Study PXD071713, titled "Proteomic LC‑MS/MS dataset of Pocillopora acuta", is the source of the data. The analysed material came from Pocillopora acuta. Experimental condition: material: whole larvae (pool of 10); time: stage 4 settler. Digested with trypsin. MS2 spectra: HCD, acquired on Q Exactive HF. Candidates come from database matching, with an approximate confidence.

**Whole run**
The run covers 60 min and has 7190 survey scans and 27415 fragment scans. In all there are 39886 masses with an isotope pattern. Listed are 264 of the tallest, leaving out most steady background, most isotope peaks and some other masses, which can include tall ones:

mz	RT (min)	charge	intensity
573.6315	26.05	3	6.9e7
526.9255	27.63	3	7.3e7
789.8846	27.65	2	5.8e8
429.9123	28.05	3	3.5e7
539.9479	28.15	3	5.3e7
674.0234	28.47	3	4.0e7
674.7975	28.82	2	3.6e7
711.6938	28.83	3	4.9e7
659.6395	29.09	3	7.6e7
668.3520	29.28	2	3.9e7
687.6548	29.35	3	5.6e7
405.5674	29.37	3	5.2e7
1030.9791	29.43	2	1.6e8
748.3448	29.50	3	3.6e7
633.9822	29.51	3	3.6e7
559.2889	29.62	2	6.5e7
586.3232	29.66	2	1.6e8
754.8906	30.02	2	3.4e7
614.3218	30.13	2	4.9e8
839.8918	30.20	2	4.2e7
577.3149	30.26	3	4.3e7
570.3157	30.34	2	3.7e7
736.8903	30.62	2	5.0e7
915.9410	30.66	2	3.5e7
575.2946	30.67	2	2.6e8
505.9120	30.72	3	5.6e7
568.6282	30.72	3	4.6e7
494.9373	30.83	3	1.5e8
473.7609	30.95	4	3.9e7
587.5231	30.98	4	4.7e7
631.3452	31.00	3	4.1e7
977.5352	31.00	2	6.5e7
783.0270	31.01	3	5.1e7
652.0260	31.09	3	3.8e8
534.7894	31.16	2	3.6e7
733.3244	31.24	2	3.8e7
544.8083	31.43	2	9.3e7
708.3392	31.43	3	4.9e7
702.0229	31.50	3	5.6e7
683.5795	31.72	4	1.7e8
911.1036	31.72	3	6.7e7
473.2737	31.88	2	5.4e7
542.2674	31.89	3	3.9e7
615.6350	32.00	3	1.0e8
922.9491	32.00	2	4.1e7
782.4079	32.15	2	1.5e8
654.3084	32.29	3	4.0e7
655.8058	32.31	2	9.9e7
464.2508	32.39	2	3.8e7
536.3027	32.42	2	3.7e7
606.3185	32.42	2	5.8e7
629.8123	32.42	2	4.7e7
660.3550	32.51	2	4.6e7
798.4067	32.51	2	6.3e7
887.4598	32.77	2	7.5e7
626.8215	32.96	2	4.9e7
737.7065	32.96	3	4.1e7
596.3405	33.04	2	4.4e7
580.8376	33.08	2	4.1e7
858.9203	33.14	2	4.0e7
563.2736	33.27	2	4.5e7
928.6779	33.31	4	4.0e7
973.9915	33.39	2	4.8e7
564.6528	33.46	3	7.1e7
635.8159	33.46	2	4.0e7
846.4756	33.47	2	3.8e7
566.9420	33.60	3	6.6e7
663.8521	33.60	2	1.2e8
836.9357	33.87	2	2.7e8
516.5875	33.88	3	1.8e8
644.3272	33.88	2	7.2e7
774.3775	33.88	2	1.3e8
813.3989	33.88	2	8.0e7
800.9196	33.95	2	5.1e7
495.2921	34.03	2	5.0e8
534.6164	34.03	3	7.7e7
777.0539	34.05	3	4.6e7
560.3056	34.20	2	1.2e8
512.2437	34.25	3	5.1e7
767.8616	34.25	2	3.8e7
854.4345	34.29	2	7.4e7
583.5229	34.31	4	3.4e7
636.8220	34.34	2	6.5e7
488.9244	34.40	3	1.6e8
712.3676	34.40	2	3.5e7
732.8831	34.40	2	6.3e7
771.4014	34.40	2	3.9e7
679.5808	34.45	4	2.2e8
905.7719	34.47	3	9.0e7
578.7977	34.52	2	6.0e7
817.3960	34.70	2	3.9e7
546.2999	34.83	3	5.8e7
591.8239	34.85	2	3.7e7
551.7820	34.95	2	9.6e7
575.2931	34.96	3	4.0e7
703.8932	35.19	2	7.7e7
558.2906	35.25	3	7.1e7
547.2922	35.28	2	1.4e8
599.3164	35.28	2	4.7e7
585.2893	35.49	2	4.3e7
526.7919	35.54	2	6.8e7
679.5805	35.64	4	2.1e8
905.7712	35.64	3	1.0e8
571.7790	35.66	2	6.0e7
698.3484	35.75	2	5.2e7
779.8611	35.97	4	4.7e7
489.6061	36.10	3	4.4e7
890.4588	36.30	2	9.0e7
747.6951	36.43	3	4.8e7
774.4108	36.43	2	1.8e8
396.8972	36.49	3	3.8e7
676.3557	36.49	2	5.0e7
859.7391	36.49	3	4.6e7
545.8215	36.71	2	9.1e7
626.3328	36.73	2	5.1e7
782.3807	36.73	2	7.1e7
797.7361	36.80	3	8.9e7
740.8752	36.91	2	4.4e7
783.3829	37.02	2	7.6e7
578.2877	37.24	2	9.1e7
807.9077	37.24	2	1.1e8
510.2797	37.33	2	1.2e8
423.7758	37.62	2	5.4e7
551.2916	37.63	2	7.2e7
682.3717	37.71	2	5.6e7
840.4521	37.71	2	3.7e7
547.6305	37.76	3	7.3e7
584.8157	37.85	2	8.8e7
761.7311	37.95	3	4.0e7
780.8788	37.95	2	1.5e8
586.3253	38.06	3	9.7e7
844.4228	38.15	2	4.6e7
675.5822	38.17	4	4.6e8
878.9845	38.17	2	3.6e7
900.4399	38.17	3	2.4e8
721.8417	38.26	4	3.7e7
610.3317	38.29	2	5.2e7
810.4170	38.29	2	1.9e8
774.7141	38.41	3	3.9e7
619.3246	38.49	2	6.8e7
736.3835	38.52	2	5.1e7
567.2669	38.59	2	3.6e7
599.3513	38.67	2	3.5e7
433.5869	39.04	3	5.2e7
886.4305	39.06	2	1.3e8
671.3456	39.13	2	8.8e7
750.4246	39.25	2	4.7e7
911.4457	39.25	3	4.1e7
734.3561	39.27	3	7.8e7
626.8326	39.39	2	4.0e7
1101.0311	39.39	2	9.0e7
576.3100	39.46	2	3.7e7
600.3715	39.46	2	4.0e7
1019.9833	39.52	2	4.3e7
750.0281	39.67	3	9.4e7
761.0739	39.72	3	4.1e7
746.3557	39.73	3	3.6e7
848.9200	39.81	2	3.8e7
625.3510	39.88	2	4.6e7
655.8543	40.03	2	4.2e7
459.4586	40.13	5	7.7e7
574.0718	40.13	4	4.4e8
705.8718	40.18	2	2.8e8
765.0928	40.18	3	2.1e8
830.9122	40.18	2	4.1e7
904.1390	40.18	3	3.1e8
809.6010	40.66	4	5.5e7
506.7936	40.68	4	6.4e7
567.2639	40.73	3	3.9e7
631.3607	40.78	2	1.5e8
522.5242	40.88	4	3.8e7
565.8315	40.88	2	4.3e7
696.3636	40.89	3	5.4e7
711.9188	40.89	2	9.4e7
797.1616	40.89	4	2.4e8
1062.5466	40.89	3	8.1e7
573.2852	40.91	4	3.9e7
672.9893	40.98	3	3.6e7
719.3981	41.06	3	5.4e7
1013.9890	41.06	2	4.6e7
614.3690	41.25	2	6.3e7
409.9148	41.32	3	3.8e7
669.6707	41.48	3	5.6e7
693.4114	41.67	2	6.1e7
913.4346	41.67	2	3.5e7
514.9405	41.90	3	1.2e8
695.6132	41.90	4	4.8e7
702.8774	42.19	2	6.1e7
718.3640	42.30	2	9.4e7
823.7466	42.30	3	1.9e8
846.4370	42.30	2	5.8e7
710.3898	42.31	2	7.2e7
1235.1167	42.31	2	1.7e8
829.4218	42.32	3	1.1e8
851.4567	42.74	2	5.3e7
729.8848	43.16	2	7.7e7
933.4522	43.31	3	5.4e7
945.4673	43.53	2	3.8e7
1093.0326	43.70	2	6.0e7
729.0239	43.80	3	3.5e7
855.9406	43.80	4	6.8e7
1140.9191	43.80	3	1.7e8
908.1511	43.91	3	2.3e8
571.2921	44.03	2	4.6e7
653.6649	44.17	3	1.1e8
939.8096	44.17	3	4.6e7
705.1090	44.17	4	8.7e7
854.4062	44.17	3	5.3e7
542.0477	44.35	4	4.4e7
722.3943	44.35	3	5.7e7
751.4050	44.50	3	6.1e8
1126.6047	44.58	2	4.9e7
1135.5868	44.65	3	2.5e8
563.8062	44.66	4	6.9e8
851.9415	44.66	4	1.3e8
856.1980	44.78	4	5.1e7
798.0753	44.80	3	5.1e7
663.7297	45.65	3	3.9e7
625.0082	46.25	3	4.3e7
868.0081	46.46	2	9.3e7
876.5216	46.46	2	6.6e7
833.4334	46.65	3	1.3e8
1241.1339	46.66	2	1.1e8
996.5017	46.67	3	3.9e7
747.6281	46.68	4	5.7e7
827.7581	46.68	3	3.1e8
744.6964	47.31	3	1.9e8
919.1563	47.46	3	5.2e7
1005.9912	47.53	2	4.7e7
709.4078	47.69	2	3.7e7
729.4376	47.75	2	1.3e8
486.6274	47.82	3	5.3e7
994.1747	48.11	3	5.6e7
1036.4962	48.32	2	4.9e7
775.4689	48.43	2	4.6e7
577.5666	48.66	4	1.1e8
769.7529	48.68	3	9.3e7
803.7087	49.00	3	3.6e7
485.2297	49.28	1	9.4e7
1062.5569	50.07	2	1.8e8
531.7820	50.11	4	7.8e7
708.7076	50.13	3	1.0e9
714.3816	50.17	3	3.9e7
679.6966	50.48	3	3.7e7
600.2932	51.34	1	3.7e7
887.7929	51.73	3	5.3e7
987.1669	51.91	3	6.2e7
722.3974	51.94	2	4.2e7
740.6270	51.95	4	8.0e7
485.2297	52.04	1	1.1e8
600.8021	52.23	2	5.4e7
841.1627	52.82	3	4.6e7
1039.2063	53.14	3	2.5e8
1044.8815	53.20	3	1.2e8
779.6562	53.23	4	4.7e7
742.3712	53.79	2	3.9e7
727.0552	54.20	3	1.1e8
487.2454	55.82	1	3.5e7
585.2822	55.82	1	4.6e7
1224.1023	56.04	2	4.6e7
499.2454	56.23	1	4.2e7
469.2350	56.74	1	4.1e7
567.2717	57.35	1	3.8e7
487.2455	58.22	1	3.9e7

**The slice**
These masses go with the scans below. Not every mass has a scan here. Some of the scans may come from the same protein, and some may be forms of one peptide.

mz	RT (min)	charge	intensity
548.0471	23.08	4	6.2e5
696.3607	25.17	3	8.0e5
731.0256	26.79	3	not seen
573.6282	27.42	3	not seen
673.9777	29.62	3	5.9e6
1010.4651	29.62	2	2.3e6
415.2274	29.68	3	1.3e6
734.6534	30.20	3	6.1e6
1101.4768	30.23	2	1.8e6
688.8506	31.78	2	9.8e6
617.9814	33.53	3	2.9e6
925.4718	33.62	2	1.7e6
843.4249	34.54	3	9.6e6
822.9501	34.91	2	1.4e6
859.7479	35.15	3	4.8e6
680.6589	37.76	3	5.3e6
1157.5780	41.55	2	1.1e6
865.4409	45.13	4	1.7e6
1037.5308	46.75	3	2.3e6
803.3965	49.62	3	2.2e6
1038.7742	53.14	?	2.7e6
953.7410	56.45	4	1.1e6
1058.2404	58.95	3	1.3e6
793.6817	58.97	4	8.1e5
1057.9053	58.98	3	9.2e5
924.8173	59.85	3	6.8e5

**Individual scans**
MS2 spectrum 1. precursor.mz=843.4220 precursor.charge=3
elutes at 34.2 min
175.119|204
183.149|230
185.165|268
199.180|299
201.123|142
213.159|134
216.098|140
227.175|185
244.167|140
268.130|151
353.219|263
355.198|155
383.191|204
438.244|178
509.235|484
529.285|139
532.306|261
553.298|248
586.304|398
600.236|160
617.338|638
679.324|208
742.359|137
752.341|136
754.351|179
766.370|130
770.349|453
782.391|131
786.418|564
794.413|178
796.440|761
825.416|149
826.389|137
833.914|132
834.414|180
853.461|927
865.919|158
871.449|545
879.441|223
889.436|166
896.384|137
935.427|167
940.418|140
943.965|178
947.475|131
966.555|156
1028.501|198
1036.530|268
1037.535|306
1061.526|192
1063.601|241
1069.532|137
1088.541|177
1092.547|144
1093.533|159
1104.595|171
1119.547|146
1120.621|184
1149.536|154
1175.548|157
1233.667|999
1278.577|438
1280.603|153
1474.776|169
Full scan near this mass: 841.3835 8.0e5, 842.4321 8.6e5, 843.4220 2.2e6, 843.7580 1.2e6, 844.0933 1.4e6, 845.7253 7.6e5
Candidate: LVQNGQGVVDALEDAPEREVMEK selected as M+2
How sure: 45%
Alternatives: another sequence or form, 55%
Source protein: Dystonin (pdam_00009389, A0A3M6TLA7, Pocillopora damicornis), if the peptide is right
Annotated peaks: [(185.165, "a2"), (213.159, "b2"), (796.440, "b8"), (865.919, "y15^2+"), (943.965, "y17^2+"), (1088.541, "y9"), (1093.533, "y20^2+")]

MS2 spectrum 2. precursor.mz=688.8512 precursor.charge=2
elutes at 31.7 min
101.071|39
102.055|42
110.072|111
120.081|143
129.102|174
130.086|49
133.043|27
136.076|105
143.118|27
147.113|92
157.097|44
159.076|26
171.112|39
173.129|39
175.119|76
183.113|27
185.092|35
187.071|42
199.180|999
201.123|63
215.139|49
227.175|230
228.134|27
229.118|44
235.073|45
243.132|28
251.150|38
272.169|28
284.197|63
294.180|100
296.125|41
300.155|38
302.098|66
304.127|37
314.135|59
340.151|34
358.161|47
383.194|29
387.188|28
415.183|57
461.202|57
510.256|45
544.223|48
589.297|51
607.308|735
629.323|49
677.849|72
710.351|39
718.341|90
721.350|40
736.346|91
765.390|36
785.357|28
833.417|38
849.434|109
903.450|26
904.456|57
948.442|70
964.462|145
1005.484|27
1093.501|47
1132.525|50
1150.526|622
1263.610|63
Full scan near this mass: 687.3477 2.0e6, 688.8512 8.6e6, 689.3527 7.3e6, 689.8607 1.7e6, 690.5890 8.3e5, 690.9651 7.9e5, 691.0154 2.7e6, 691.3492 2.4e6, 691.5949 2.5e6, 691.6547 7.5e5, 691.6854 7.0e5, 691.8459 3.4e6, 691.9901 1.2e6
Candidate: IIGEDLEPSEFK
How sure: 99%
Source protein: HP domain-containing protein (pdam_00016419, A0A3M6TC39, Pocillopora damicornis)
Annotated peaks: [(102.055, "imm(E)"), (120.081, "imm(F)"), (129.102, "y1-H2O"), (130.086, "y1-NH3"), (143.118, "IG-CO internal"), (147.113, "y1"), (157.097, "PS-CO internal"), (159.076, "GE-CO internal"), (171.112, "IG internal"), (185.092, "PS internal"), (187.071, "GE internal"), (199.180, "a2"), (201.123, "DL-CO internal"), (215.139, "LE-CO internal"), (227.175, "b2"), (229.118, "DL internal"), (243.132, "LE internal"), (284.197, "b3"), (294.180, "y2"), (296.125, "EPS-H2O internal"), (300.155, "IGE internal"), (302.098, "GED internal"), (314.135, "EPS internal"), (340.151, "EDL-H2O internal"), (358.161, "EDL internal"), (415.183, "IGED internal"), (461.202, "PSEF internal"), (510.256, "y4"), (589.297, "y5-H2O"), (607.308, "y5"), (718.341, "y6-H2O"), (736.346, "y6"), (849.434, "y7"), (964.462, "y8"), (1093.501, "y9"), (1150.526, "y10"), (1263.610, "y11")]

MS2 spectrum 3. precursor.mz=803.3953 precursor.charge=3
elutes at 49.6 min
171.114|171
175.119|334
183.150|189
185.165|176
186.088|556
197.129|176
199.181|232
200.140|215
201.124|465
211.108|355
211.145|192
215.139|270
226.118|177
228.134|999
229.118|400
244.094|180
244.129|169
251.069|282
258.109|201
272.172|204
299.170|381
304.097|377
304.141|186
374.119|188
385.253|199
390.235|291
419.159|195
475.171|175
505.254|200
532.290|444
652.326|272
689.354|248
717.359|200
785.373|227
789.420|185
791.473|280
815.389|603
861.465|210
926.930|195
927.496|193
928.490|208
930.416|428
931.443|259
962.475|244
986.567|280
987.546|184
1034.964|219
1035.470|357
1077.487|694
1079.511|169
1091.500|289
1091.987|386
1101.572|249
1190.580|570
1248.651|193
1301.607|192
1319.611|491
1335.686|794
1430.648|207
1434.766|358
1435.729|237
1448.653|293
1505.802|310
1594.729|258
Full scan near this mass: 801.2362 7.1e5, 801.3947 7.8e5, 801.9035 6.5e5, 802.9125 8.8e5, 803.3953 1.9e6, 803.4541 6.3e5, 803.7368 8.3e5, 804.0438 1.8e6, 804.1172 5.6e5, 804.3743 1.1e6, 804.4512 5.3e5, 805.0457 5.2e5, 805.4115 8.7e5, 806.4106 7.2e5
Candidate: NALDAAM[Oxidation]EAAVSFDALLNDANKK
How sure: 90%
Source protein: Dystonin (pdam_00009389, A0A3M6TLA7, Pocillopora damicornis)
Annotated peaks: [(186.088, "b2"), (299.170, "b3"), (689.354, "y6"), (962.475, "y18^2+"), (986.567, "y9"), (1101.572, "y10"), (1248.651, "y11"), (1335.686, "y12"), (1434.766, "y13"), (1505.802, "y14")]
Probable second peptide in the scan: VQLTDEEFQELFDYFDKDK [z=3] - b2 228.134, y3 390.235, y5 652.326, y6 815.389, y7 930.416, y8 1077.487, y10 1319.611, b13 1594.729

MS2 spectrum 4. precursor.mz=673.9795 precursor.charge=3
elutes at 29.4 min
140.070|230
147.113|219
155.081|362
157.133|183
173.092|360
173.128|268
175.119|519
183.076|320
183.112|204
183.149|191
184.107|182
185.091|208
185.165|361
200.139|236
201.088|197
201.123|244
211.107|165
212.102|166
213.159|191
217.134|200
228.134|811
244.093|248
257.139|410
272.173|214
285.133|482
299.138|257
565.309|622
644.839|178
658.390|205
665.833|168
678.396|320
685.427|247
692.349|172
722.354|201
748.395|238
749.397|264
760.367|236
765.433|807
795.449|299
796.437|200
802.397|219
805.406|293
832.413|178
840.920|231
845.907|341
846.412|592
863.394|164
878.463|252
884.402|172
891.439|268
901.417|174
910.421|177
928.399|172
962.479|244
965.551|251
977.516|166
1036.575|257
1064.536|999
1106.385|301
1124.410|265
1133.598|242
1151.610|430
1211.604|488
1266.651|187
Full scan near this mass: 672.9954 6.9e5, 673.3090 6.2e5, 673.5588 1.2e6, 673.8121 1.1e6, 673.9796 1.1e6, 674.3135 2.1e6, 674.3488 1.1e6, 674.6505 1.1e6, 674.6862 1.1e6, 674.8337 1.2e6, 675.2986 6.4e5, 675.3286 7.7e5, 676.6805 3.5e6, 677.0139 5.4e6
Candidate: EAESDEAHDASLSLNLYR
How sure: 99%
Source protein: HP domain-containing protein (pdam_00016419, A0A3M6TC39, Pocillopora damicornis)
Annotated peaks: [(173.092, "a2"), (175.119, "y1"), (183.076, "b2-H2O"), (201.088, "b2"), (565.309, "y4"), (644.839, "y11^2+"), (678.396, "y5"), (748.395, "y6-NH3"), (765.433, "y6"), (802.397, "y14^2+"), (845.907, "y15^2+"), (846.412, "y15^2+ isotope"), (901.417, "y16-H2O^2+"), (910.421, "y16^2+"), (965.551, "y8"), (1036.575, "y9"), (1124.410, "b11-H2O"), (1133.598, "y10-H2O"), (1151.610, "y10")]

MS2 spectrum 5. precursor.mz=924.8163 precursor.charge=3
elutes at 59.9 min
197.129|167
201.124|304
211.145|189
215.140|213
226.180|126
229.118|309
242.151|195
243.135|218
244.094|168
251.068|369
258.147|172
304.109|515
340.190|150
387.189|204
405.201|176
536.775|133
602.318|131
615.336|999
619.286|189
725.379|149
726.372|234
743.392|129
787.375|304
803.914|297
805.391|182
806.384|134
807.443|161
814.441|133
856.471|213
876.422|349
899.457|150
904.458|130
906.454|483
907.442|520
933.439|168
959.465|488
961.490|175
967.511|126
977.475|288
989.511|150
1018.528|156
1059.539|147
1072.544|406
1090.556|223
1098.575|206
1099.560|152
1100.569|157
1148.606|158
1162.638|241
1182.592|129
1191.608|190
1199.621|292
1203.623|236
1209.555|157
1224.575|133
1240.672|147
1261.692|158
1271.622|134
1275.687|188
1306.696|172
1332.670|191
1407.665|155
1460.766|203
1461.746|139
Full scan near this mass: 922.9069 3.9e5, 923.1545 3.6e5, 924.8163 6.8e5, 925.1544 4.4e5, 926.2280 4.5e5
Candidate: [Gln->pyro-Glu]-QQHLESVATLLEQLTNQLQPIEEK
How sure: 99%
Source protein: Dystonin (pdam_00009389, A0A3M6TLA7, Pocillopora damicornis)
Annotated peaks: [(197.129, "TL-H2O internal"), (211.145, "PI internal"), (215.140, "TL internal"), (242.151, "QL internal"), (243.135, "LE internal"), (258.147, "y2-H2O"), (387.189, "y3-H2O"), (405.201, "y3"), (536.775, "b10-H2O^2+"), (602.318, "b11^2+"), (615.336, "y5"), (619.286, "b5"), (725.379, "y6-H2O"), (726.372, "y6-NH3"), (743.392, "y6"), (787.375, "b7-H2O"), (805.391, "b7"), (856.471, "y7"), (876.422, "b8"), (959.465, "b9-H2O"), (967.511, "y8-NH3"), (977.475, "b9"), (1072.544, "b10-H2O"), (1090.556, "b10"), (1098.575, "y9"), (1182.592, "y10-NH3"), (1199.621, "y10"), (1203.623, "b11"), (1332.670, "b12"), (1460.766, "b13")]

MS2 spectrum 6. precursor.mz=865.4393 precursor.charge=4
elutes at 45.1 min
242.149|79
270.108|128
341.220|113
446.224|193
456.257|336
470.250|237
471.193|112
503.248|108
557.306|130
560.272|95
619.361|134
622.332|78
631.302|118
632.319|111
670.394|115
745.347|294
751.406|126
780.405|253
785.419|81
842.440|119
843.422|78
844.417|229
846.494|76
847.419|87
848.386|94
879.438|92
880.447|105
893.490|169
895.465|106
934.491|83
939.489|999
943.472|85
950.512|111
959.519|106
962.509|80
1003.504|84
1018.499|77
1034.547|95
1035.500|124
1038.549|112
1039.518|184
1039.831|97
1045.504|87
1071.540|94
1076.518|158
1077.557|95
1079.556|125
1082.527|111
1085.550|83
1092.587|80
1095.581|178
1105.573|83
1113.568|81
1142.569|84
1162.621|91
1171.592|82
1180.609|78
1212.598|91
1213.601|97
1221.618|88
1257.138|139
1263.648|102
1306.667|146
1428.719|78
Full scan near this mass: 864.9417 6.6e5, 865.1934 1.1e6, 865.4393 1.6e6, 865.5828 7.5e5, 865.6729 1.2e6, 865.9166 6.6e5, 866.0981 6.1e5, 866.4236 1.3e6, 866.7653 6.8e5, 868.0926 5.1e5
Candidate: VLQSEFDPEKEMVEEIRPLATAVVNANPDSK selected as M+3
How sure: 90%
Source protein: Dystonin (pdam_00009389, A0A3M6TLA7, Pocillopora damicornis)
Annotated peaks: [(341.220, "b3"), (446.224, "y4"), (560.272, "y5"), (631.302, "y6"), (745.347, "y7"), (844.417, "y8"), (943.472, "y9"), (962.509, "y18^2+"), (1045.504, "b9"), (1077.557, "y20^2+"), (1212.598, "b21-H2O^2+"), (1221.618, "b21^2+"), (1257.138, "b22^2+"), (1306.667, "b23^2+")]

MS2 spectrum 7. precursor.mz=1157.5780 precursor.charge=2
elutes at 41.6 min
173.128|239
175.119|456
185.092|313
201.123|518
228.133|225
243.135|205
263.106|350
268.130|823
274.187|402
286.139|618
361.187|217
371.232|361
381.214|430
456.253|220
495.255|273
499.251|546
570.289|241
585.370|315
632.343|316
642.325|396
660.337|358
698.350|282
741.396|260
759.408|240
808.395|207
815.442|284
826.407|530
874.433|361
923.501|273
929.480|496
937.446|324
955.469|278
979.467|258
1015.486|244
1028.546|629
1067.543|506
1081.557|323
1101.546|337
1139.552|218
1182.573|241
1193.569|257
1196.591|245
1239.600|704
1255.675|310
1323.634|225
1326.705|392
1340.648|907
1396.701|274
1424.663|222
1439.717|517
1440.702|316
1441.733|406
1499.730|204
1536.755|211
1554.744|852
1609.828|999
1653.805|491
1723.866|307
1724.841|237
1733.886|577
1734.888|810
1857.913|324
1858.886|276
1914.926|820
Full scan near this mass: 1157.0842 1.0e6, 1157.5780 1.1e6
Candidate: SLLEFN[Deamidated]PADANIVNAQVQDVR
How sure: 75%
Alternatives: SLLEFNPADANIVNAQVQDVR selected as M+1, 20%
Either deamidation, or the instrument picked a heavier isotope.
Source protein: Dystonin (pdam_00009389, A0A3M6TLA7, Pocillopora damicornis)
Annotated peaks (first sequence): [(173.128, "a2"), (175.119, "y1"), (201.123, "b2"), (274.187, "y2"), (815.442, "y7"), (929.480, "y8"), (1028.546, "y9"), (1255.675, "y11"), (1326.705, "y12"), (1441.733, "y13"), (1499.730, "b14"), (1609.828, "y15"), (1724.841, "y16")]

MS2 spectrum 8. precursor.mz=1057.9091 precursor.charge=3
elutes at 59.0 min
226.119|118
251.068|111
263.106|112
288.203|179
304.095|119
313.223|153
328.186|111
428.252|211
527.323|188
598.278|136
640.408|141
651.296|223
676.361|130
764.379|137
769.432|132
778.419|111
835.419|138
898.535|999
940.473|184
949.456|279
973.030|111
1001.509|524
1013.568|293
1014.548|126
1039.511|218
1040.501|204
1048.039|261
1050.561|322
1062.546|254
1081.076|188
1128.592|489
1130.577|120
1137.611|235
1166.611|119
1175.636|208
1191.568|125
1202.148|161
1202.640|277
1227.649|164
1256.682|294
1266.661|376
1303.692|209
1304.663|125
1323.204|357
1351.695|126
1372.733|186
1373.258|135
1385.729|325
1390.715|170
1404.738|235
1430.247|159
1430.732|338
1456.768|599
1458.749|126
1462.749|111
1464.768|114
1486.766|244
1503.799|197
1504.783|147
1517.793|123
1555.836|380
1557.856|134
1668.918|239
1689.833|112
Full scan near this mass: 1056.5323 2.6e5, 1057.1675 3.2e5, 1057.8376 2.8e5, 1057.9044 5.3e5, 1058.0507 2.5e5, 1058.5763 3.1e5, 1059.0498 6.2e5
Candidate: AKLDVLEEITDYLIVAEKDDPTLVAELR
How sure: 99%
Source protein: Dystonin (pdam_00009389, A0A3M6TLA7, Pocillopora damicornis)
Annotated peaks: [(288.203, "y2"), (313.223, "b3"), (328.186, "LDV internal"), (428.252, "b4"), (527.323, "b5"), (640.408, "b6"), (778.419, "y14^2+"), (898.535, "y8"), (973.030, "y17^2+"), (1013.568, "y9"), (1081.076, "y19^2+"), (1128.592, "y10"), (1137.611, "b20^2+"), (1202.148, "y21^2+"), (1202.640, "y21^2+ isotope"), (1227.649, "b11"), (1256.682, "y11"), (1266.661, "y22^2+"), (1323.204, "y23^2+"), (1372.733, "y24^2+"), (1385.729, "y12"), (1390.715, "b12"), (1430.247, "y25^2+"), (1456.768, "y13"), (1503.799, "b13"), (1555.836, "y14"), (1668.918, "y15")]

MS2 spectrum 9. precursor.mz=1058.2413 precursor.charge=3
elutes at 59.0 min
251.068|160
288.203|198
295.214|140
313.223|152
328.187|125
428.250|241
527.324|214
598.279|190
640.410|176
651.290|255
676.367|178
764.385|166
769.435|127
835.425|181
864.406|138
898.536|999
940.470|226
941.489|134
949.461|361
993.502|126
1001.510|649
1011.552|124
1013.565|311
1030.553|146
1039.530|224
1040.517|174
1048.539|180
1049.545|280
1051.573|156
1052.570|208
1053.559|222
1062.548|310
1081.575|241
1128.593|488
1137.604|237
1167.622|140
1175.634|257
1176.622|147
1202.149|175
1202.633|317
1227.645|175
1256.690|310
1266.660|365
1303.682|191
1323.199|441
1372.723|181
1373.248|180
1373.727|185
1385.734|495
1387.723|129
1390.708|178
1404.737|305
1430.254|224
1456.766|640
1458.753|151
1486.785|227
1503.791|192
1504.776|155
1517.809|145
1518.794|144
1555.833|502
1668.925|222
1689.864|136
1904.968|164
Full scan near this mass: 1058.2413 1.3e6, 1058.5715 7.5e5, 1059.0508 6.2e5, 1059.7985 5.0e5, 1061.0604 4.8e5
Candidate: AKLDVLEEITDYLIVAEKDDPTLVAELR selected as M+1
How sure: 99%
Source protein: Dystonin (pdam_00009389, A0A3M6TLA7, Pocillopora damicornis)
Annotated peaks: [(288.203, "y2"), (295.214, "b3-H2O"), (313.223, "b3"), (328.187, "LDV internal"), (428.250, "b4"), (527.324, "b5"), (640.410, "b6"), (769.435, "b7"), (898.536, "y8"), (1013.565, "y9"), (1030.553, "y18^2+"), (1128.593, "y10"), (1137.604, "b20^2+"), (1202.149, "y21^2+"), (1227.645, "b11"), (1256.690, "y11"), (1266.660, "y22^2+"), (1323.199, "y23^2+"), (1372.723, "y24^2+"), (1385.734, "y12"), (1390.708, "b12"), (1430.254, "y25^2+"), (1456.766, "y13"), (1486.785, "y26^2+"), (1503.791, "b13"), (1555.833, "y14"), (1668.925, "y15")]

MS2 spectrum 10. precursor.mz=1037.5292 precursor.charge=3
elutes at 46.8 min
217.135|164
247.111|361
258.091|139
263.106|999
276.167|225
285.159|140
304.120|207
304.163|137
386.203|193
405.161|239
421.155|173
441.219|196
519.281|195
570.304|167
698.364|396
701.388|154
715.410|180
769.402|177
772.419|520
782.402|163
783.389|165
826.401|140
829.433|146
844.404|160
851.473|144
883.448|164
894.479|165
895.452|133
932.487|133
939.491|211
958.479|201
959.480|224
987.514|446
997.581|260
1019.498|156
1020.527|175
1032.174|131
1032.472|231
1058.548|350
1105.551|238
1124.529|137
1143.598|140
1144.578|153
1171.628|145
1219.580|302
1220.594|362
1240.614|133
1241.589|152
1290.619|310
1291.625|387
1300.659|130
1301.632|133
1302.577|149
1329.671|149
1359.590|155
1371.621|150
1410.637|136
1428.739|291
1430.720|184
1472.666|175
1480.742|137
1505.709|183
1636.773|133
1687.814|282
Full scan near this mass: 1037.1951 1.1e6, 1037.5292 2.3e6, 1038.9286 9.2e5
Candidate: YHGLVQPVQDTLETVGAELASQGPVSADVK selected as M+2
How sure: 90%
Source protein: Dystonin (pdam_00009389, A0A3M6TLA7, Pocillopora damicornis)
Annotated peaks: [(519.281, "y5"), (570.304, "b5"), (698.364, "b6"), (715.410, "y7"), (772.419, "y8"), (782.402, "b14-H2O^2+"), (883.448, "y9-NH3"), (894.479, "b8"), (987.514, "y10"), (1058.548, "y11"), (1171.628, "y12"), (1220.594, "b11-H2O"), (1300.659, "y13"), (1428.739, "y15"), (1480.742, "b13")]

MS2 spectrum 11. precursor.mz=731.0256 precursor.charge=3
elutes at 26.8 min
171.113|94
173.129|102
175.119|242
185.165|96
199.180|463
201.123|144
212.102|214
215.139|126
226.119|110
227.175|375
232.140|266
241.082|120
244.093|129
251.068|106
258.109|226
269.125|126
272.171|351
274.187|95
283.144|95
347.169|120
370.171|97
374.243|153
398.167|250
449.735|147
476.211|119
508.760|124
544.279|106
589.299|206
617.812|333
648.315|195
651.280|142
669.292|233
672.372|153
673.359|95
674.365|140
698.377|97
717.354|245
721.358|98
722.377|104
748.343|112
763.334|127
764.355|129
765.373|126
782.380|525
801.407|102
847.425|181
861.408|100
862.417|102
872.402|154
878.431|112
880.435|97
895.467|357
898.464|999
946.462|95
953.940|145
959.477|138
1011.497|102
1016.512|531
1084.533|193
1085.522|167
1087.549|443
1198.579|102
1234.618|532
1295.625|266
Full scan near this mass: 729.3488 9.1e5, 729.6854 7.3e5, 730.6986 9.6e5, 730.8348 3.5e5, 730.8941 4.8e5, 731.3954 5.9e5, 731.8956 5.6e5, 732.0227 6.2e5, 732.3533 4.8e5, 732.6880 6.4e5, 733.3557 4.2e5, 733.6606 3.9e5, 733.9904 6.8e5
Candidate: NAHTSSALLPNGEPESEAIPR selected as M+1
How sure: 90%
Source protein: Dystonin (pdam_00009389, A0A3M6TLA7, Pocillopora damicornis)
Annotated peaks: [(175.119, "y1"), (269.125, "PNG internal"), (272.171, "y2"), (398.167, "PNGE internal"), (449.735, "y8^2+"), (648.315, "y12^2+"), (651.280, "b7-H2O"), (669.292, "b7"), (672.372, "y6"), (782.380, "b8"), (801.407, "y7"), (878.431, "b9-NH3"), (895.467, "b9"), (898.464, "y8"), (1084.533, "y10"), (1198.579, "y11"), (1295.625, "y12")]

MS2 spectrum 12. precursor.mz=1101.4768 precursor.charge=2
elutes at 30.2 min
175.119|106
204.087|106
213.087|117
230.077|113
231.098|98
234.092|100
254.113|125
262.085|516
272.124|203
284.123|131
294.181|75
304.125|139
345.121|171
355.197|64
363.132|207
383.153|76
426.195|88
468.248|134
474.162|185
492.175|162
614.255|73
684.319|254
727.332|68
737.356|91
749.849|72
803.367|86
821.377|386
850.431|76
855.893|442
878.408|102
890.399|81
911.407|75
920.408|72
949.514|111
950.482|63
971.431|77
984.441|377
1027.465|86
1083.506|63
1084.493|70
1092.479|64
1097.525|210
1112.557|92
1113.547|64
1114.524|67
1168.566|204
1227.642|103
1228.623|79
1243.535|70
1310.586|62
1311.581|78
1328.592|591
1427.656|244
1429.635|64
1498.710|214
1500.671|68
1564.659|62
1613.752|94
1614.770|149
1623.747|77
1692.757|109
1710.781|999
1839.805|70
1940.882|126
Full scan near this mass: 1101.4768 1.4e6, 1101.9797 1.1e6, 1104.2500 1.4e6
Candidate: TC[Carbamidomethyl]TEPDAVC[Carbamidomethyl]ALYHSESSFK
How sure: 99%
Source protein: UPAR/Ly6 domain-containing protein (pdam_00017546, A0A3M6UBA9, Pocillopora damicornis)
Annotated peaks: [(213.087, "PD internal"), (231.098, "TE internal"), (234.092, "a2"), (262.085, "b2"), (284.123, "PDA internal"), (294.181, "y2"), (345.121, "b3-H2O"), (363.132, "b3"), (468.248, "y4"), (474.162, "b4-H2O"), (492.175, "b4"), (614.255, "PDAVC[Carbamidomethyl]A internal"), (684.319, "y6"), (749.849, "y13^2+"), (803.367, "y7-H2O"), (821.377, "y7"), (855.893, "y15^2+"), (911.407, "y16-H2O^2+"), (920.408, "y16^2+"), (984.441, "y8"), (1092.479, "prec-H2O^2+"), (1097.525, "y9"), (1168.566, "y10"), (1310.586, "y11-H2O"), (1311.581, "y11-NH3"), (1328.592, "y11"), (1427.656, "y12"), (1498.710, "y13"), (1692.757, "y15-H2O"), (1710.781, "y15"), (1839.805, "y16"), (1940.882, "y17")]

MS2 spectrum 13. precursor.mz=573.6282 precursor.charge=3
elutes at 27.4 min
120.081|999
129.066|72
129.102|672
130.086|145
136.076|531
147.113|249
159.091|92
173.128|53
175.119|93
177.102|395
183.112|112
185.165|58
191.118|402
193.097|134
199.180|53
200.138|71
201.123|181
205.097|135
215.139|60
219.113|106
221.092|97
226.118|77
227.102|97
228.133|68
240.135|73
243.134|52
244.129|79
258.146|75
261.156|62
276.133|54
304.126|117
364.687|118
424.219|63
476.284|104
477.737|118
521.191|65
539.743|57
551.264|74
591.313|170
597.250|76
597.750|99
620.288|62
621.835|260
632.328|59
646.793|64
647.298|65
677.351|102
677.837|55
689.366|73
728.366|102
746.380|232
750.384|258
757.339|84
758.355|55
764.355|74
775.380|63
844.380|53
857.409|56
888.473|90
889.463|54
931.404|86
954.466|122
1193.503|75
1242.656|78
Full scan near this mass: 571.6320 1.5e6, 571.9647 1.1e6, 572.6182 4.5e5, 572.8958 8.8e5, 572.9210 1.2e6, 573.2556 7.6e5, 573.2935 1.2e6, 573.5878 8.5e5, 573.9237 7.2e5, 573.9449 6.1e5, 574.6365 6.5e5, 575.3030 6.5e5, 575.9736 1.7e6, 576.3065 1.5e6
Candidate: AFGAEPEKIQEEIEK selected as M+1
How sure: 90%
Source protein: Dystonin (pdam_00009389, A0A3M6TLA7, Pocillopora damicornis)
Annotated peaks: [(120.081, "imm(F)"), (129.102, "y1-H2O"), (130.086, "y1-NH3"), (147.113, "y1"), (191.118, "a2"), (219.113, "b2"), (258.146, "y2-H2O"), (276.133, "b3"), (621.835, "y10^2+"), (677.351, "y11-H2O^2+"), (677.837, "y11-NH3^2+"), (750.384, "y13^2+"), (758.355, "y6-NH3"), (775.380, "y6"), (888.473, "y7"), (1242.656, "y10")]

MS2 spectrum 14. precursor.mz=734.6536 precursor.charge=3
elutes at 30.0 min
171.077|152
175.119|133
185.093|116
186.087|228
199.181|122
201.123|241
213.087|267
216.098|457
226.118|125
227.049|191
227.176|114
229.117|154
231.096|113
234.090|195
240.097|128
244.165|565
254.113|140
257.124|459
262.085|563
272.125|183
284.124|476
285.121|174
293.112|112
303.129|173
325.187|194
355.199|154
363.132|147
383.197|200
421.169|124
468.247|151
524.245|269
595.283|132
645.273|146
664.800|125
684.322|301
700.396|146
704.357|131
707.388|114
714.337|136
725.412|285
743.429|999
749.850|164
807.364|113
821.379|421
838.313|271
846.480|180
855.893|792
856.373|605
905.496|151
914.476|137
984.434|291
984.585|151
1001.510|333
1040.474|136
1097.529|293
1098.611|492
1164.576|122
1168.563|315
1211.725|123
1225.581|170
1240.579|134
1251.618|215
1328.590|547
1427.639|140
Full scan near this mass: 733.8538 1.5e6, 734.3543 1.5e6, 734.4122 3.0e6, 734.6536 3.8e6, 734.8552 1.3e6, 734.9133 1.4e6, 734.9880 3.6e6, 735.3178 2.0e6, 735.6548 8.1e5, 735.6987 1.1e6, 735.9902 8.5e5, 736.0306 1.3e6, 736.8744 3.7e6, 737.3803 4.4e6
Same neutral mass as scan 12, at another charge and at about the same time. The peaks in common include that scan's y6, y7, y8, y9, y10, y11, y13^2+ and y15^2+.
Candidate: TC[Carbamidomethyl]TEPDAVC[Carbamidomethyl]ALYHSESSFK
How sure: 99%
Source protein: UPAR/Ly6 domain-containing protein (pdam_00017546, A0A3M6UBA9, Pocillopora damicornis)
Annotated peaks: [(234.090, "a2"), (262.085, "b2"), (284.124, "PDA internal"), (363.132, "b3"), (468.247, "y4"), (664.800, "y11^2+"), (684.322, "y6"), (714.337, "y12^2+"), (749.850, "y13^2+"), (807.364, "y14^2+"), (821.379, "y7"), (855.893, "y15^2+"), (984.434, "y8"), (1097.529, "y9"), (1168.563, "y10"), (1328.590, "y11")]

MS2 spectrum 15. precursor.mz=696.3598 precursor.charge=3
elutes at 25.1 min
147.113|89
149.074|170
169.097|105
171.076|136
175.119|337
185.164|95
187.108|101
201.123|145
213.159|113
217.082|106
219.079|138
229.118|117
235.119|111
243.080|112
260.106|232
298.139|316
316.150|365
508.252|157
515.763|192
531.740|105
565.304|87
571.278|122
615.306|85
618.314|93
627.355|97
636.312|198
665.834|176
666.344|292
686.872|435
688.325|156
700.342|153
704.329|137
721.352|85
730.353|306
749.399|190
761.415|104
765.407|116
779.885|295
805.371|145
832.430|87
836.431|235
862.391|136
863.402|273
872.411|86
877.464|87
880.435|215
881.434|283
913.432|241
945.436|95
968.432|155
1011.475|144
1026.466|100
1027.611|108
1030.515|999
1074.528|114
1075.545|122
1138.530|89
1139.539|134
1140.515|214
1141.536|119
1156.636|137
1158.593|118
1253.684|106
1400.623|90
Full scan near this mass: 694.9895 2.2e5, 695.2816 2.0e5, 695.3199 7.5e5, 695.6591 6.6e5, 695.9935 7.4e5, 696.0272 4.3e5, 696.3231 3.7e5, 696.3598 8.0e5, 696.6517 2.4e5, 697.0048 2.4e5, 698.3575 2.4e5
Candidate: VSEVLVETAQPGDKEELSR selected as M+1
How sure: 99%
Source protein: Dystonin (pdam_00009389, A0A3M6TLA7, Pocillopora damicornis)
Annotated peaks: [(169.097, "b2-H2O"), (175.119, "y1"), (187.108, "b2"), (298.139, "b3-H2O"), (316.150, "b3"), (515.763, "y9^2+"), (571.278, "y10-NH3^2+"), (615.306, "y11^2+"), (665.834, "y12^2+"), (721.352, "y13-H2O^2+"), (730.353, "y13^2+"), (761.415, "y6"), (779.885, "y14^2+"), (836.431, "y15^2+"), (1030.515, "y9")]

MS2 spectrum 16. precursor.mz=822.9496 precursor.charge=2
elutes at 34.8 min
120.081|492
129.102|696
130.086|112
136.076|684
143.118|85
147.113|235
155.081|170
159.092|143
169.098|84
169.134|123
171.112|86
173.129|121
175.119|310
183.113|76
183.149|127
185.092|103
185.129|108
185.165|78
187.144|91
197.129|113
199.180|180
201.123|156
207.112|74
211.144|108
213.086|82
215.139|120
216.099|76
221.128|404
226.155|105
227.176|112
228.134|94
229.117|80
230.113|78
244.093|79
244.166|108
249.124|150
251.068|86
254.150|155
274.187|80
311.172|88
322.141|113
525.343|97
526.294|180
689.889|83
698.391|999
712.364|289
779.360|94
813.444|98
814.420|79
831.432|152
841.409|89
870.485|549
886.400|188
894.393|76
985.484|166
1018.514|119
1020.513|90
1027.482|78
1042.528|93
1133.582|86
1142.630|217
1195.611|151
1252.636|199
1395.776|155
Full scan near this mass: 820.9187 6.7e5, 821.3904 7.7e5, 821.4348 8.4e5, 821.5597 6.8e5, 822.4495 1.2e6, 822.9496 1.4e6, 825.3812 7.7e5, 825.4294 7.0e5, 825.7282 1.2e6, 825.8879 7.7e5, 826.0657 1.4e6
Candidate: TFPGVGSKPGLEIWR selected as M+1
How sure: 60%
Alternatives: another sequence or form, 40%
Source protein: HP domain-containing protein (pdam_00016419, A0A3M6TC39, Pocillopora damicornis), if the peptide is right
Annotated peaks: [(120.081, "imm(F)"), (159.092, "imm(W)"), (175.119, "y1"), (221.128, "a2"), (249.124, "b2"), (254.150, "PGV internal"), (311.172, "PGVG internal"), (698.391, "y13^2+"), (813.444, "prec-H2O^2+"), (870.485, "y7"), (1142.630, "y10"), (1395.776, "y13")]

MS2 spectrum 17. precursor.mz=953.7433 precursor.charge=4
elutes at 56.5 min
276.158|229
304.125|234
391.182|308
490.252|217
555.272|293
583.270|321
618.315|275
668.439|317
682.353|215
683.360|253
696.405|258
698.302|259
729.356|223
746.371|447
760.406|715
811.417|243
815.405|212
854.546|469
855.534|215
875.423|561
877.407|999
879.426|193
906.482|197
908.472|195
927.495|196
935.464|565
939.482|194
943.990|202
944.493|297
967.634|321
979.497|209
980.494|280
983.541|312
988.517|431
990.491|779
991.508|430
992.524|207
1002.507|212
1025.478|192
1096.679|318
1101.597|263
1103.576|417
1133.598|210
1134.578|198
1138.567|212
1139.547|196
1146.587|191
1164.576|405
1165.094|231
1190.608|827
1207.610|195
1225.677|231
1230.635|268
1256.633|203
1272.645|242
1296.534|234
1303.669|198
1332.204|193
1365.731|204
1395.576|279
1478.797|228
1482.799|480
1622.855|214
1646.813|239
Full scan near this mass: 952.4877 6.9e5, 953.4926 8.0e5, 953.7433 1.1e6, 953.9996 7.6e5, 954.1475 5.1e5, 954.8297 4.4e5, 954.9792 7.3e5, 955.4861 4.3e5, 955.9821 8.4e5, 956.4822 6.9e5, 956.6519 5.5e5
Candidate: KIEALLSVLEEQEPELNEVNDNLSLLMQQVDEK selected as M+2
How sure: 98%
Source protein: Dystonin (pdam_00009389, A0A3M6TLA7, Pocillopora damicornis)
Annotated peaks: [(276.158, "y2"), (391.182, "y3"), (490.252, "y4"), (583.270, "PELNE internal"), (618.315, "y5"), (668.439, "b6"), (729.356, "y6-NH3"), (746.371, "y6"), (815.405, "y14-NH3^2+"), (854.546, "b8"), (877.407, "y7"), (967.634, "b9"), (990.491, "y8"), (1096.679, "b10"), (1103.576, "y9"), (1164.576, "y20^2+"), (1190.608, "y10"), (1303.669, "y11"), (1482.799, "b13"), (1646.813, "y14")]

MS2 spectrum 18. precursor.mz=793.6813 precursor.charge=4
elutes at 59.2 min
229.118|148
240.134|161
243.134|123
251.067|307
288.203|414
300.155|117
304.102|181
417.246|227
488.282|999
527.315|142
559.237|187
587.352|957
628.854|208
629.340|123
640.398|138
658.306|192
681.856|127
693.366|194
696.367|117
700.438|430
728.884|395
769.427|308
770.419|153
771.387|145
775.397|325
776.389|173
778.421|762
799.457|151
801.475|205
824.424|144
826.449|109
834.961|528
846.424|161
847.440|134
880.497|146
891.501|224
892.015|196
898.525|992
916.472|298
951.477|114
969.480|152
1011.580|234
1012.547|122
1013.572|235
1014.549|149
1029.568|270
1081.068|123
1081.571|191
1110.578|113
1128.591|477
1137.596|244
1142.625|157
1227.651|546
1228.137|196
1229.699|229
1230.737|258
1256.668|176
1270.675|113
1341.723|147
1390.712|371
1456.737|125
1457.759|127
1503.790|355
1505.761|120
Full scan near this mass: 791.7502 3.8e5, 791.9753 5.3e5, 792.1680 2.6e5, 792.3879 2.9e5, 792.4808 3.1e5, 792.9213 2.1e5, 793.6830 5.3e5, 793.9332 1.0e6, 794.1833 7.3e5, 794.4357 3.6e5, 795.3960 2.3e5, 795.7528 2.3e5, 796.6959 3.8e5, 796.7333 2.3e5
The same neutral mass as scan 8, at another charge and at about the same time. The peaks in common include scan 8's y2, y8, y9, y10, y11, y13, y14^2+ and y19^2+.
Candidate: AKLDVLEEITDYLIVAEKDDPTLVAELR
How sure: 99%
Source protein: Dystonin (pdam_00009389, A0A3M6TLA7, Pocillopora damicornis)
Annotated peaks: [(229.118, "LD internal"), (243.134, "LE internal"), (288.203, "y2"), (300.155, "VAE internal"), (417.246, "y3"), (488.282, "y4"), (527.315, "b5"), (587.352, "y5"), (628.854, "y11^2+"), (640.398, "b6"), (693.366, "y12^2+"), (700.438, "y6"), (728.884, "y13^2+"), (769.427, "y14-H2O^2+"), (778.421, "y14^2+"), (801.475, "y7"), (826.449, "y15-NH3^2+"), (834.961, "y15^2+"), (891.501, "y16^2+"), (898.525, "y8"), (1011.580, "b9"), (1013.572, "y9"), (1081.068, "y19^2+"), (1081.571, "y19^2+ isotope"), (1110.578, "y10-H2O"), (1128.591, "y10"), (1137.596, "b20^2+"), (1227.651, "b11"), (1228.137, "b22-NH3^2+"), (1256.668, "y11"), (1390.712, "b12"), (1456.737, "y13"), (1503.790, "b13")]

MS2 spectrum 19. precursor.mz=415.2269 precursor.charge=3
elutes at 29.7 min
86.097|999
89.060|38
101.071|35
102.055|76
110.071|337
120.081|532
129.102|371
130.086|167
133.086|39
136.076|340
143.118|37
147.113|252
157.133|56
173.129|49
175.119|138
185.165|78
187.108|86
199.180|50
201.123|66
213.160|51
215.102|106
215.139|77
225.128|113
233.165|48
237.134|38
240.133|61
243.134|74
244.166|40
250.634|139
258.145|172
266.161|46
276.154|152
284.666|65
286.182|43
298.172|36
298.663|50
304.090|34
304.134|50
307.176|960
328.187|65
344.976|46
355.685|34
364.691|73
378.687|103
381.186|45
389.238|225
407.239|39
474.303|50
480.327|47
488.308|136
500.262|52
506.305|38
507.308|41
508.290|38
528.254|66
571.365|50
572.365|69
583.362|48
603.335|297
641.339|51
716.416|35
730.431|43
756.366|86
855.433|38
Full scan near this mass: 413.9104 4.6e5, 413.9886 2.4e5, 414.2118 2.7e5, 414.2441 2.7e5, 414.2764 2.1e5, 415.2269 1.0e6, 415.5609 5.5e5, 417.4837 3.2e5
Candidate: HKDFLDVLEK
How sure: 99%
Source protein: Dystonin (pdam_00009389, A0A3M6TLA7, Pocillopora damicornis)
Annotated peaks: [(86.097, "imm(L/I)"), (102.055, "imm(E)"), (110.071, "imm(H)"), (120.081, "imm(F)"), (129.102, "y1-H2O"), (130.086, "y1-NH3"), (147.113, "y1"), (185.165, "VL-CO internal"), (187.108, "DV-CO internal"), (213.160, "VL internal"), (215.102, "DV internal"), (215.139, "LE-CO internal"), (243.134, "LE internal"), (258.145, "y2-H2O"), (266.161, "b2"), (276.154, "y2"), (328.187, "LDV internal"), (378.687, "b6^2+"), (381.186, "b3"), (389.238, "y3"), (488.308, "y4"), (500.262, "a4"), (528.254, "b4"), (603.335, "y5"), (641.339, "b5"), (716.416, "y6"), (756.366, "b6"), (855.433, "b7")]

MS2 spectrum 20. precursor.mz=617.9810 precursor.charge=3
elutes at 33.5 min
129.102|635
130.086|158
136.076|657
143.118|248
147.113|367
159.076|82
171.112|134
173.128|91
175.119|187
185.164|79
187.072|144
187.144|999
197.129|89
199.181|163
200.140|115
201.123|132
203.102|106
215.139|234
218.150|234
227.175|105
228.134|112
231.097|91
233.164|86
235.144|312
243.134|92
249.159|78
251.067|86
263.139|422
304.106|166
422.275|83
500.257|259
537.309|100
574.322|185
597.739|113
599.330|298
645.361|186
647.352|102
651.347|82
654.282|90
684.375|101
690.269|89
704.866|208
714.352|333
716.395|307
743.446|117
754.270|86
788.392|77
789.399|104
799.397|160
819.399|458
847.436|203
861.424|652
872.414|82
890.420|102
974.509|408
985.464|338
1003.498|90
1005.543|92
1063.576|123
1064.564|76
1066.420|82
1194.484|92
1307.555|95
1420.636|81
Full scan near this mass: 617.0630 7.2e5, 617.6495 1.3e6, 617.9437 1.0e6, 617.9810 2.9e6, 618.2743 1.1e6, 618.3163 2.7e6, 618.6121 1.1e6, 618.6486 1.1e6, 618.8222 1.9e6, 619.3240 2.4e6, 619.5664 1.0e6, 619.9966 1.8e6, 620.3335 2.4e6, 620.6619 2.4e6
Candidate: EKEPTYAALMAAGEQLK selected as M+2
How sure: 90%
Source protein: Dystonin (pdam_00009389, A0A3M6TLA7, Pocillopora damicornis)
Annotated peaks: [(129.102, "y1-H2O"), (130.086, "y1-NH3"), (136.076, "imm(Y)"), (147.113, "y1"), (574.322, "y5"), (645.361, "y6"), (716.395, "y7"), (788.392, "y15-NH3^2+"), (819.399, "b7"), (847.436, "y8"), (872.414, "b8-H2O"), (890.420, "b8"), (1003.498, "b9")]

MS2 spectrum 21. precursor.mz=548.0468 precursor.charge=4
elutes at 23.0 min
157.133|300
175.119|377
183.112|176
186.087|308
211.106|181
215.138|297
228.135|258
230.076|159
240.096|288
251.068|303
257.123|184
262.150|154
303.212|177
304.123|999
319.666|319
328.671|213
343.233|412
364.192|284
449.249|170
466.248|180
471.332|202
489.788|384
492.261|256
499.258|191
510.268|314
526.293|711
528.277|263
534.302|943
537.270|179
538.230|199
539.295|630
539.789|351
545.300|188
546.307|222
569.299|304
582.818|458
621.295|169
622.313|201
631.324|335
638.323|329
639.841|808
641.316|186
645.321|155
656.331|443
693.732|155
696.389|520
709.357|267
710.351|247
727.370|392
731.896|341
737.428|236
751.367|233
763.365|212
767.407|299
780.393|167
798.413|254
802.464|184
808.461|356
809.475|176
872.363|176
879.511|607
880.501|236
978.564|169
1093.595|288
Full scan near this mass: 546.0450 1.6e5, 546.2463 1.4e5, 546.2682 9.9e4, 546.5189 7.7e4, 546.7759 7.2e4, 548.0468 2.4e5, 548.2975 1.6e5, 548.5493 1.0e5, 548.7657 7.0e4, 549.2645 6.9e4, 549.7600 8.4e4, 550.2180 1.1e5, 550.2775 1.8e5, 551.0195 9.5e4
Candidate: QQLGTQAALNADVAAHEKPVK
How sure: 99%
Source protein: Dystonin (pdam_00009389, A0A3M6TLA7, Pocillopora damicornis)
Annotated peaks: [(186.087, "NA internal"), (228.135, "LN internal"), (240.096, "b2-NH3"), (257.123, "b2"), (343.233, "y3"), (471.332, "y4"), (489.788, "y9^2+"), (510.268, "b5-H2O"), (528.277, "b5"), (582.818, "y11^2+"), (631.324, "y12-NH3^2+"), (638.323, "b6-H2O"), (639.841, "y12^2+"), (656.331, "b6"), (696.389, "y13^2+"), (709.357, "b7-H2O"), (710.351, "b7-NH3"), (727.370, "b7"), (731.896, "y14^2+"), (737.428, "y6"), (780.393, "b8-H2O"), (798.413, "b8"), (808.461, "y7"), (879.511, "y8"), (978.564, "y9"), (1093.595, "y10")]

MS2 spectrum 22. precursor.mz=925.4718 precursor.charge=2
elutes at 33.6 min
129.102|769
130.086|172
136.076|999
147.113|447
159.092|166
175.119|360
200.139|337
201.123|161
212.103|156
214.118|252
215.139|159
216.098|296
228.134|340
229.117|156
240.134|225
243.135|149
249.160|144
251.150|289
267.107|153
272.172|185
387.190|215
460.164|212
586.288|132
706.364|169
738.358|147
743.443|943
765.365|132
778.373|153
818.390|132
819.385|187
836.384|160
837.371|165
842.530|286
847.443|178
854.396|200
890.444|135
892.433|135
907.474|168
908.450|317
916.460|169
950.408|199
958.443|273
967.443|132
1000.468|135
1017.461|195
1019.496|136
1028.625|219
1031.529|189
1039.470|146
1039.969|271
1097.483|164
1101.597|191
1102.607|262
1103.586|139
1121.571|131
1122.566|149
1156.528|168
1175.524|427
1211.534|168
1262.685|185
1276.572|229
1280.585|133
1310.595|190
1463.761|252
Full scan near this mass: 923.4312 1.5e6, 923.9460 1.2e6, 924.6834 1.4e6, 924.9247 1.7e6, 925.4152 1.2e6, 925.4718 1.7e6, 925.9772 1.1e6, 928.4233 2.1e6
Candidate: EKEPTYAALMAAGEQLK
How sure: 90%
Source protein: Dystonin (pdam_00009389, A0A3M6TLA7, Pocillopora damicornis)
Annotated peaks: [(129.102, "y1-H2O"), (130.086, "y1-NH3"), (136.076, "imm(Y)"), (147.113, "y1"), (240.134, "b2-H2O"), (387.190, "b3"), (819.385, "b7"), (847.443, "y8"), (916.460, "prec-H2O^2+"), (1102.607, "y11"), (1463.761, "y14")]

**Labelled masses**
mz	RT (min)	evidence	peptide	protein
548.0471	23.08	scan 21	QQLGTQAALNADVAAHEKPVK	Dystonin (A0A3M6TLA7)
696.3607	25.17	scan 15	VSEVLVETAQPGDKEELSR selected as M+1	Dystonin (A0A3M6TLA7)
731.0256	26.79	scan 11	NAHTSSALLPNGEPESEAIPR selected as M+1	Dystonin (A0A3M6TLA7)
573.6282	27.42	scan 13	AFGAEPEKIQEEIEK selected as M+1	Dystonin (A0A3M6TLA7)
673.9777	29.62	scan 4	EAESDEAHDASLSLNLYR	HP domain-containing protein (A0A3M6TC39)
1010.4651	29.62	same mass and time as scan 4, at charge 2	EAESDEAHDASLSLNLYR	HP domain-containing protein (A0A3M6TC39)
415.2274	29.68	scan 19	HKDFLDVLEK	Dystonin (A0A3M6TLA7)
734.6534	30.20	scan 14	TC[Carbamidomethyl]TEPDAVC[Carbamidomethyl]ALYHSESSFK	UPAR/Ly6 domain-containing protein (A0A3M6UBA9)
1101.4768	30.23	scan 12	TC[Carbamidomethyl]TEPDAVC[Carbamidomethyl]ALYHSESSFK	UPAR/Ly6 domain-containing protein (A0A3M6UBA9)
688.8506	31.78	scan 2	IIGEDLEPSEFK	HP domain-containing protein (A0A3M6TC39)
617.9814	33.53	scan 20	EKEPTYAALMAAGEQLK selected as M+2	Dystonin (A0A3M6TLA7)
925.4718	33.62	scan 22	EKEPTYAALMAAGEQLK	Dystonin (A0A3M6TLA7)
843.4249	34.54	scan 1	LVQNGQGVVDALEDAPEREVMEK selected as M+2 (only a guess)	Dystonin (A0A3M6TLA7), if the peptide is right
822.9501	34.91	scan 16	TFPGVGSKPGLEIWR selected as M+1 (uncertain)	HP domain-containing protein (A0A3M6TC39), if the peptide is right
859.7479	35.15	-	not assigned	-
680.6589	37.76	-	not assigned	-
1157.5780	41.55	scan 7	SLLEFN[Deamidated]PADANIVNAQVQDVR (uncertain)	Dystonin (A0A3M6TLA7)
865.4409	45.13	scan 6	VLQSEFDPEKEMVEEIRPLATAVVNANPDSK selected as M+3	Dystonin (A0A3M6TLA7)
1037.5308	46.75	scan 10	YHGLVQPVQDTLETVGAELASQGPVSADVK selected as M+2	Dystonin (A0A3M6TLA7)
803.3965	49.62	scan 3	NALDAAM[Oxidation]EAAVSFDALLNDANKK	Dystonin (A0A3M6TLA7)
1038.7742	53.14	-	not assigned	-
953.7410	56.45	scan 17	KIEALLSVLEEQEPELNEVNDNLSLLMQQVDEK selected as M+2	Dystonin (A0A3M6TLA7)
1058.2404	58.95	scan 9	AKLDVLEEITDYLIVAEKDDPTLVAELR selected as M+1	Dystonin (A0A3M6TLA7)
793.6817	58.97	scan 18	AKLDVLEEITDYLIVAEKDDPTLVAELR	Dystonin (A0A3M6TLA7)
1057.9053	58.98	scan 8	AKLDVLEEITDYLIVAEKDDPTLVAELR	Dystonin (A0A3M6TLA7)
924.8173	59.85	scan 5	[Gln->pyro-Glu]-QQHLESVATLLEQLTNQLQPIEEK	Dystonin (A0A3M6TLA7)

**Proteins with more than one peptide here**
- Scans 2 and 4: 2 peptides of HP domain-containing protein (pdam_00016419, A0A3M6TC39, Pocillopora damicornis). These scans cover residues 233-250 and 325-336 of its 819 residues. Scan 16 may belong here too.
- Scans 3, 5, 6, 7, 8, 9, 10, 11, 13, 15, 17, 18, 19, 20, 21 and 22: 13 peptides of Dystonin (pdam_00009389, A0A3M6TLA7, Pocillopora damicornis). These scans cover residues 3055-3073, 3129-3143, 3278-3298, 4905-4932, 6243-6263, 8036-8059, 8086-8118, 9369-9398, 9640-9656, 10234-10256, 10493-10513, 10715-10745 and 11168-11177 of its 12268 residues. Scan 1 may belong here too.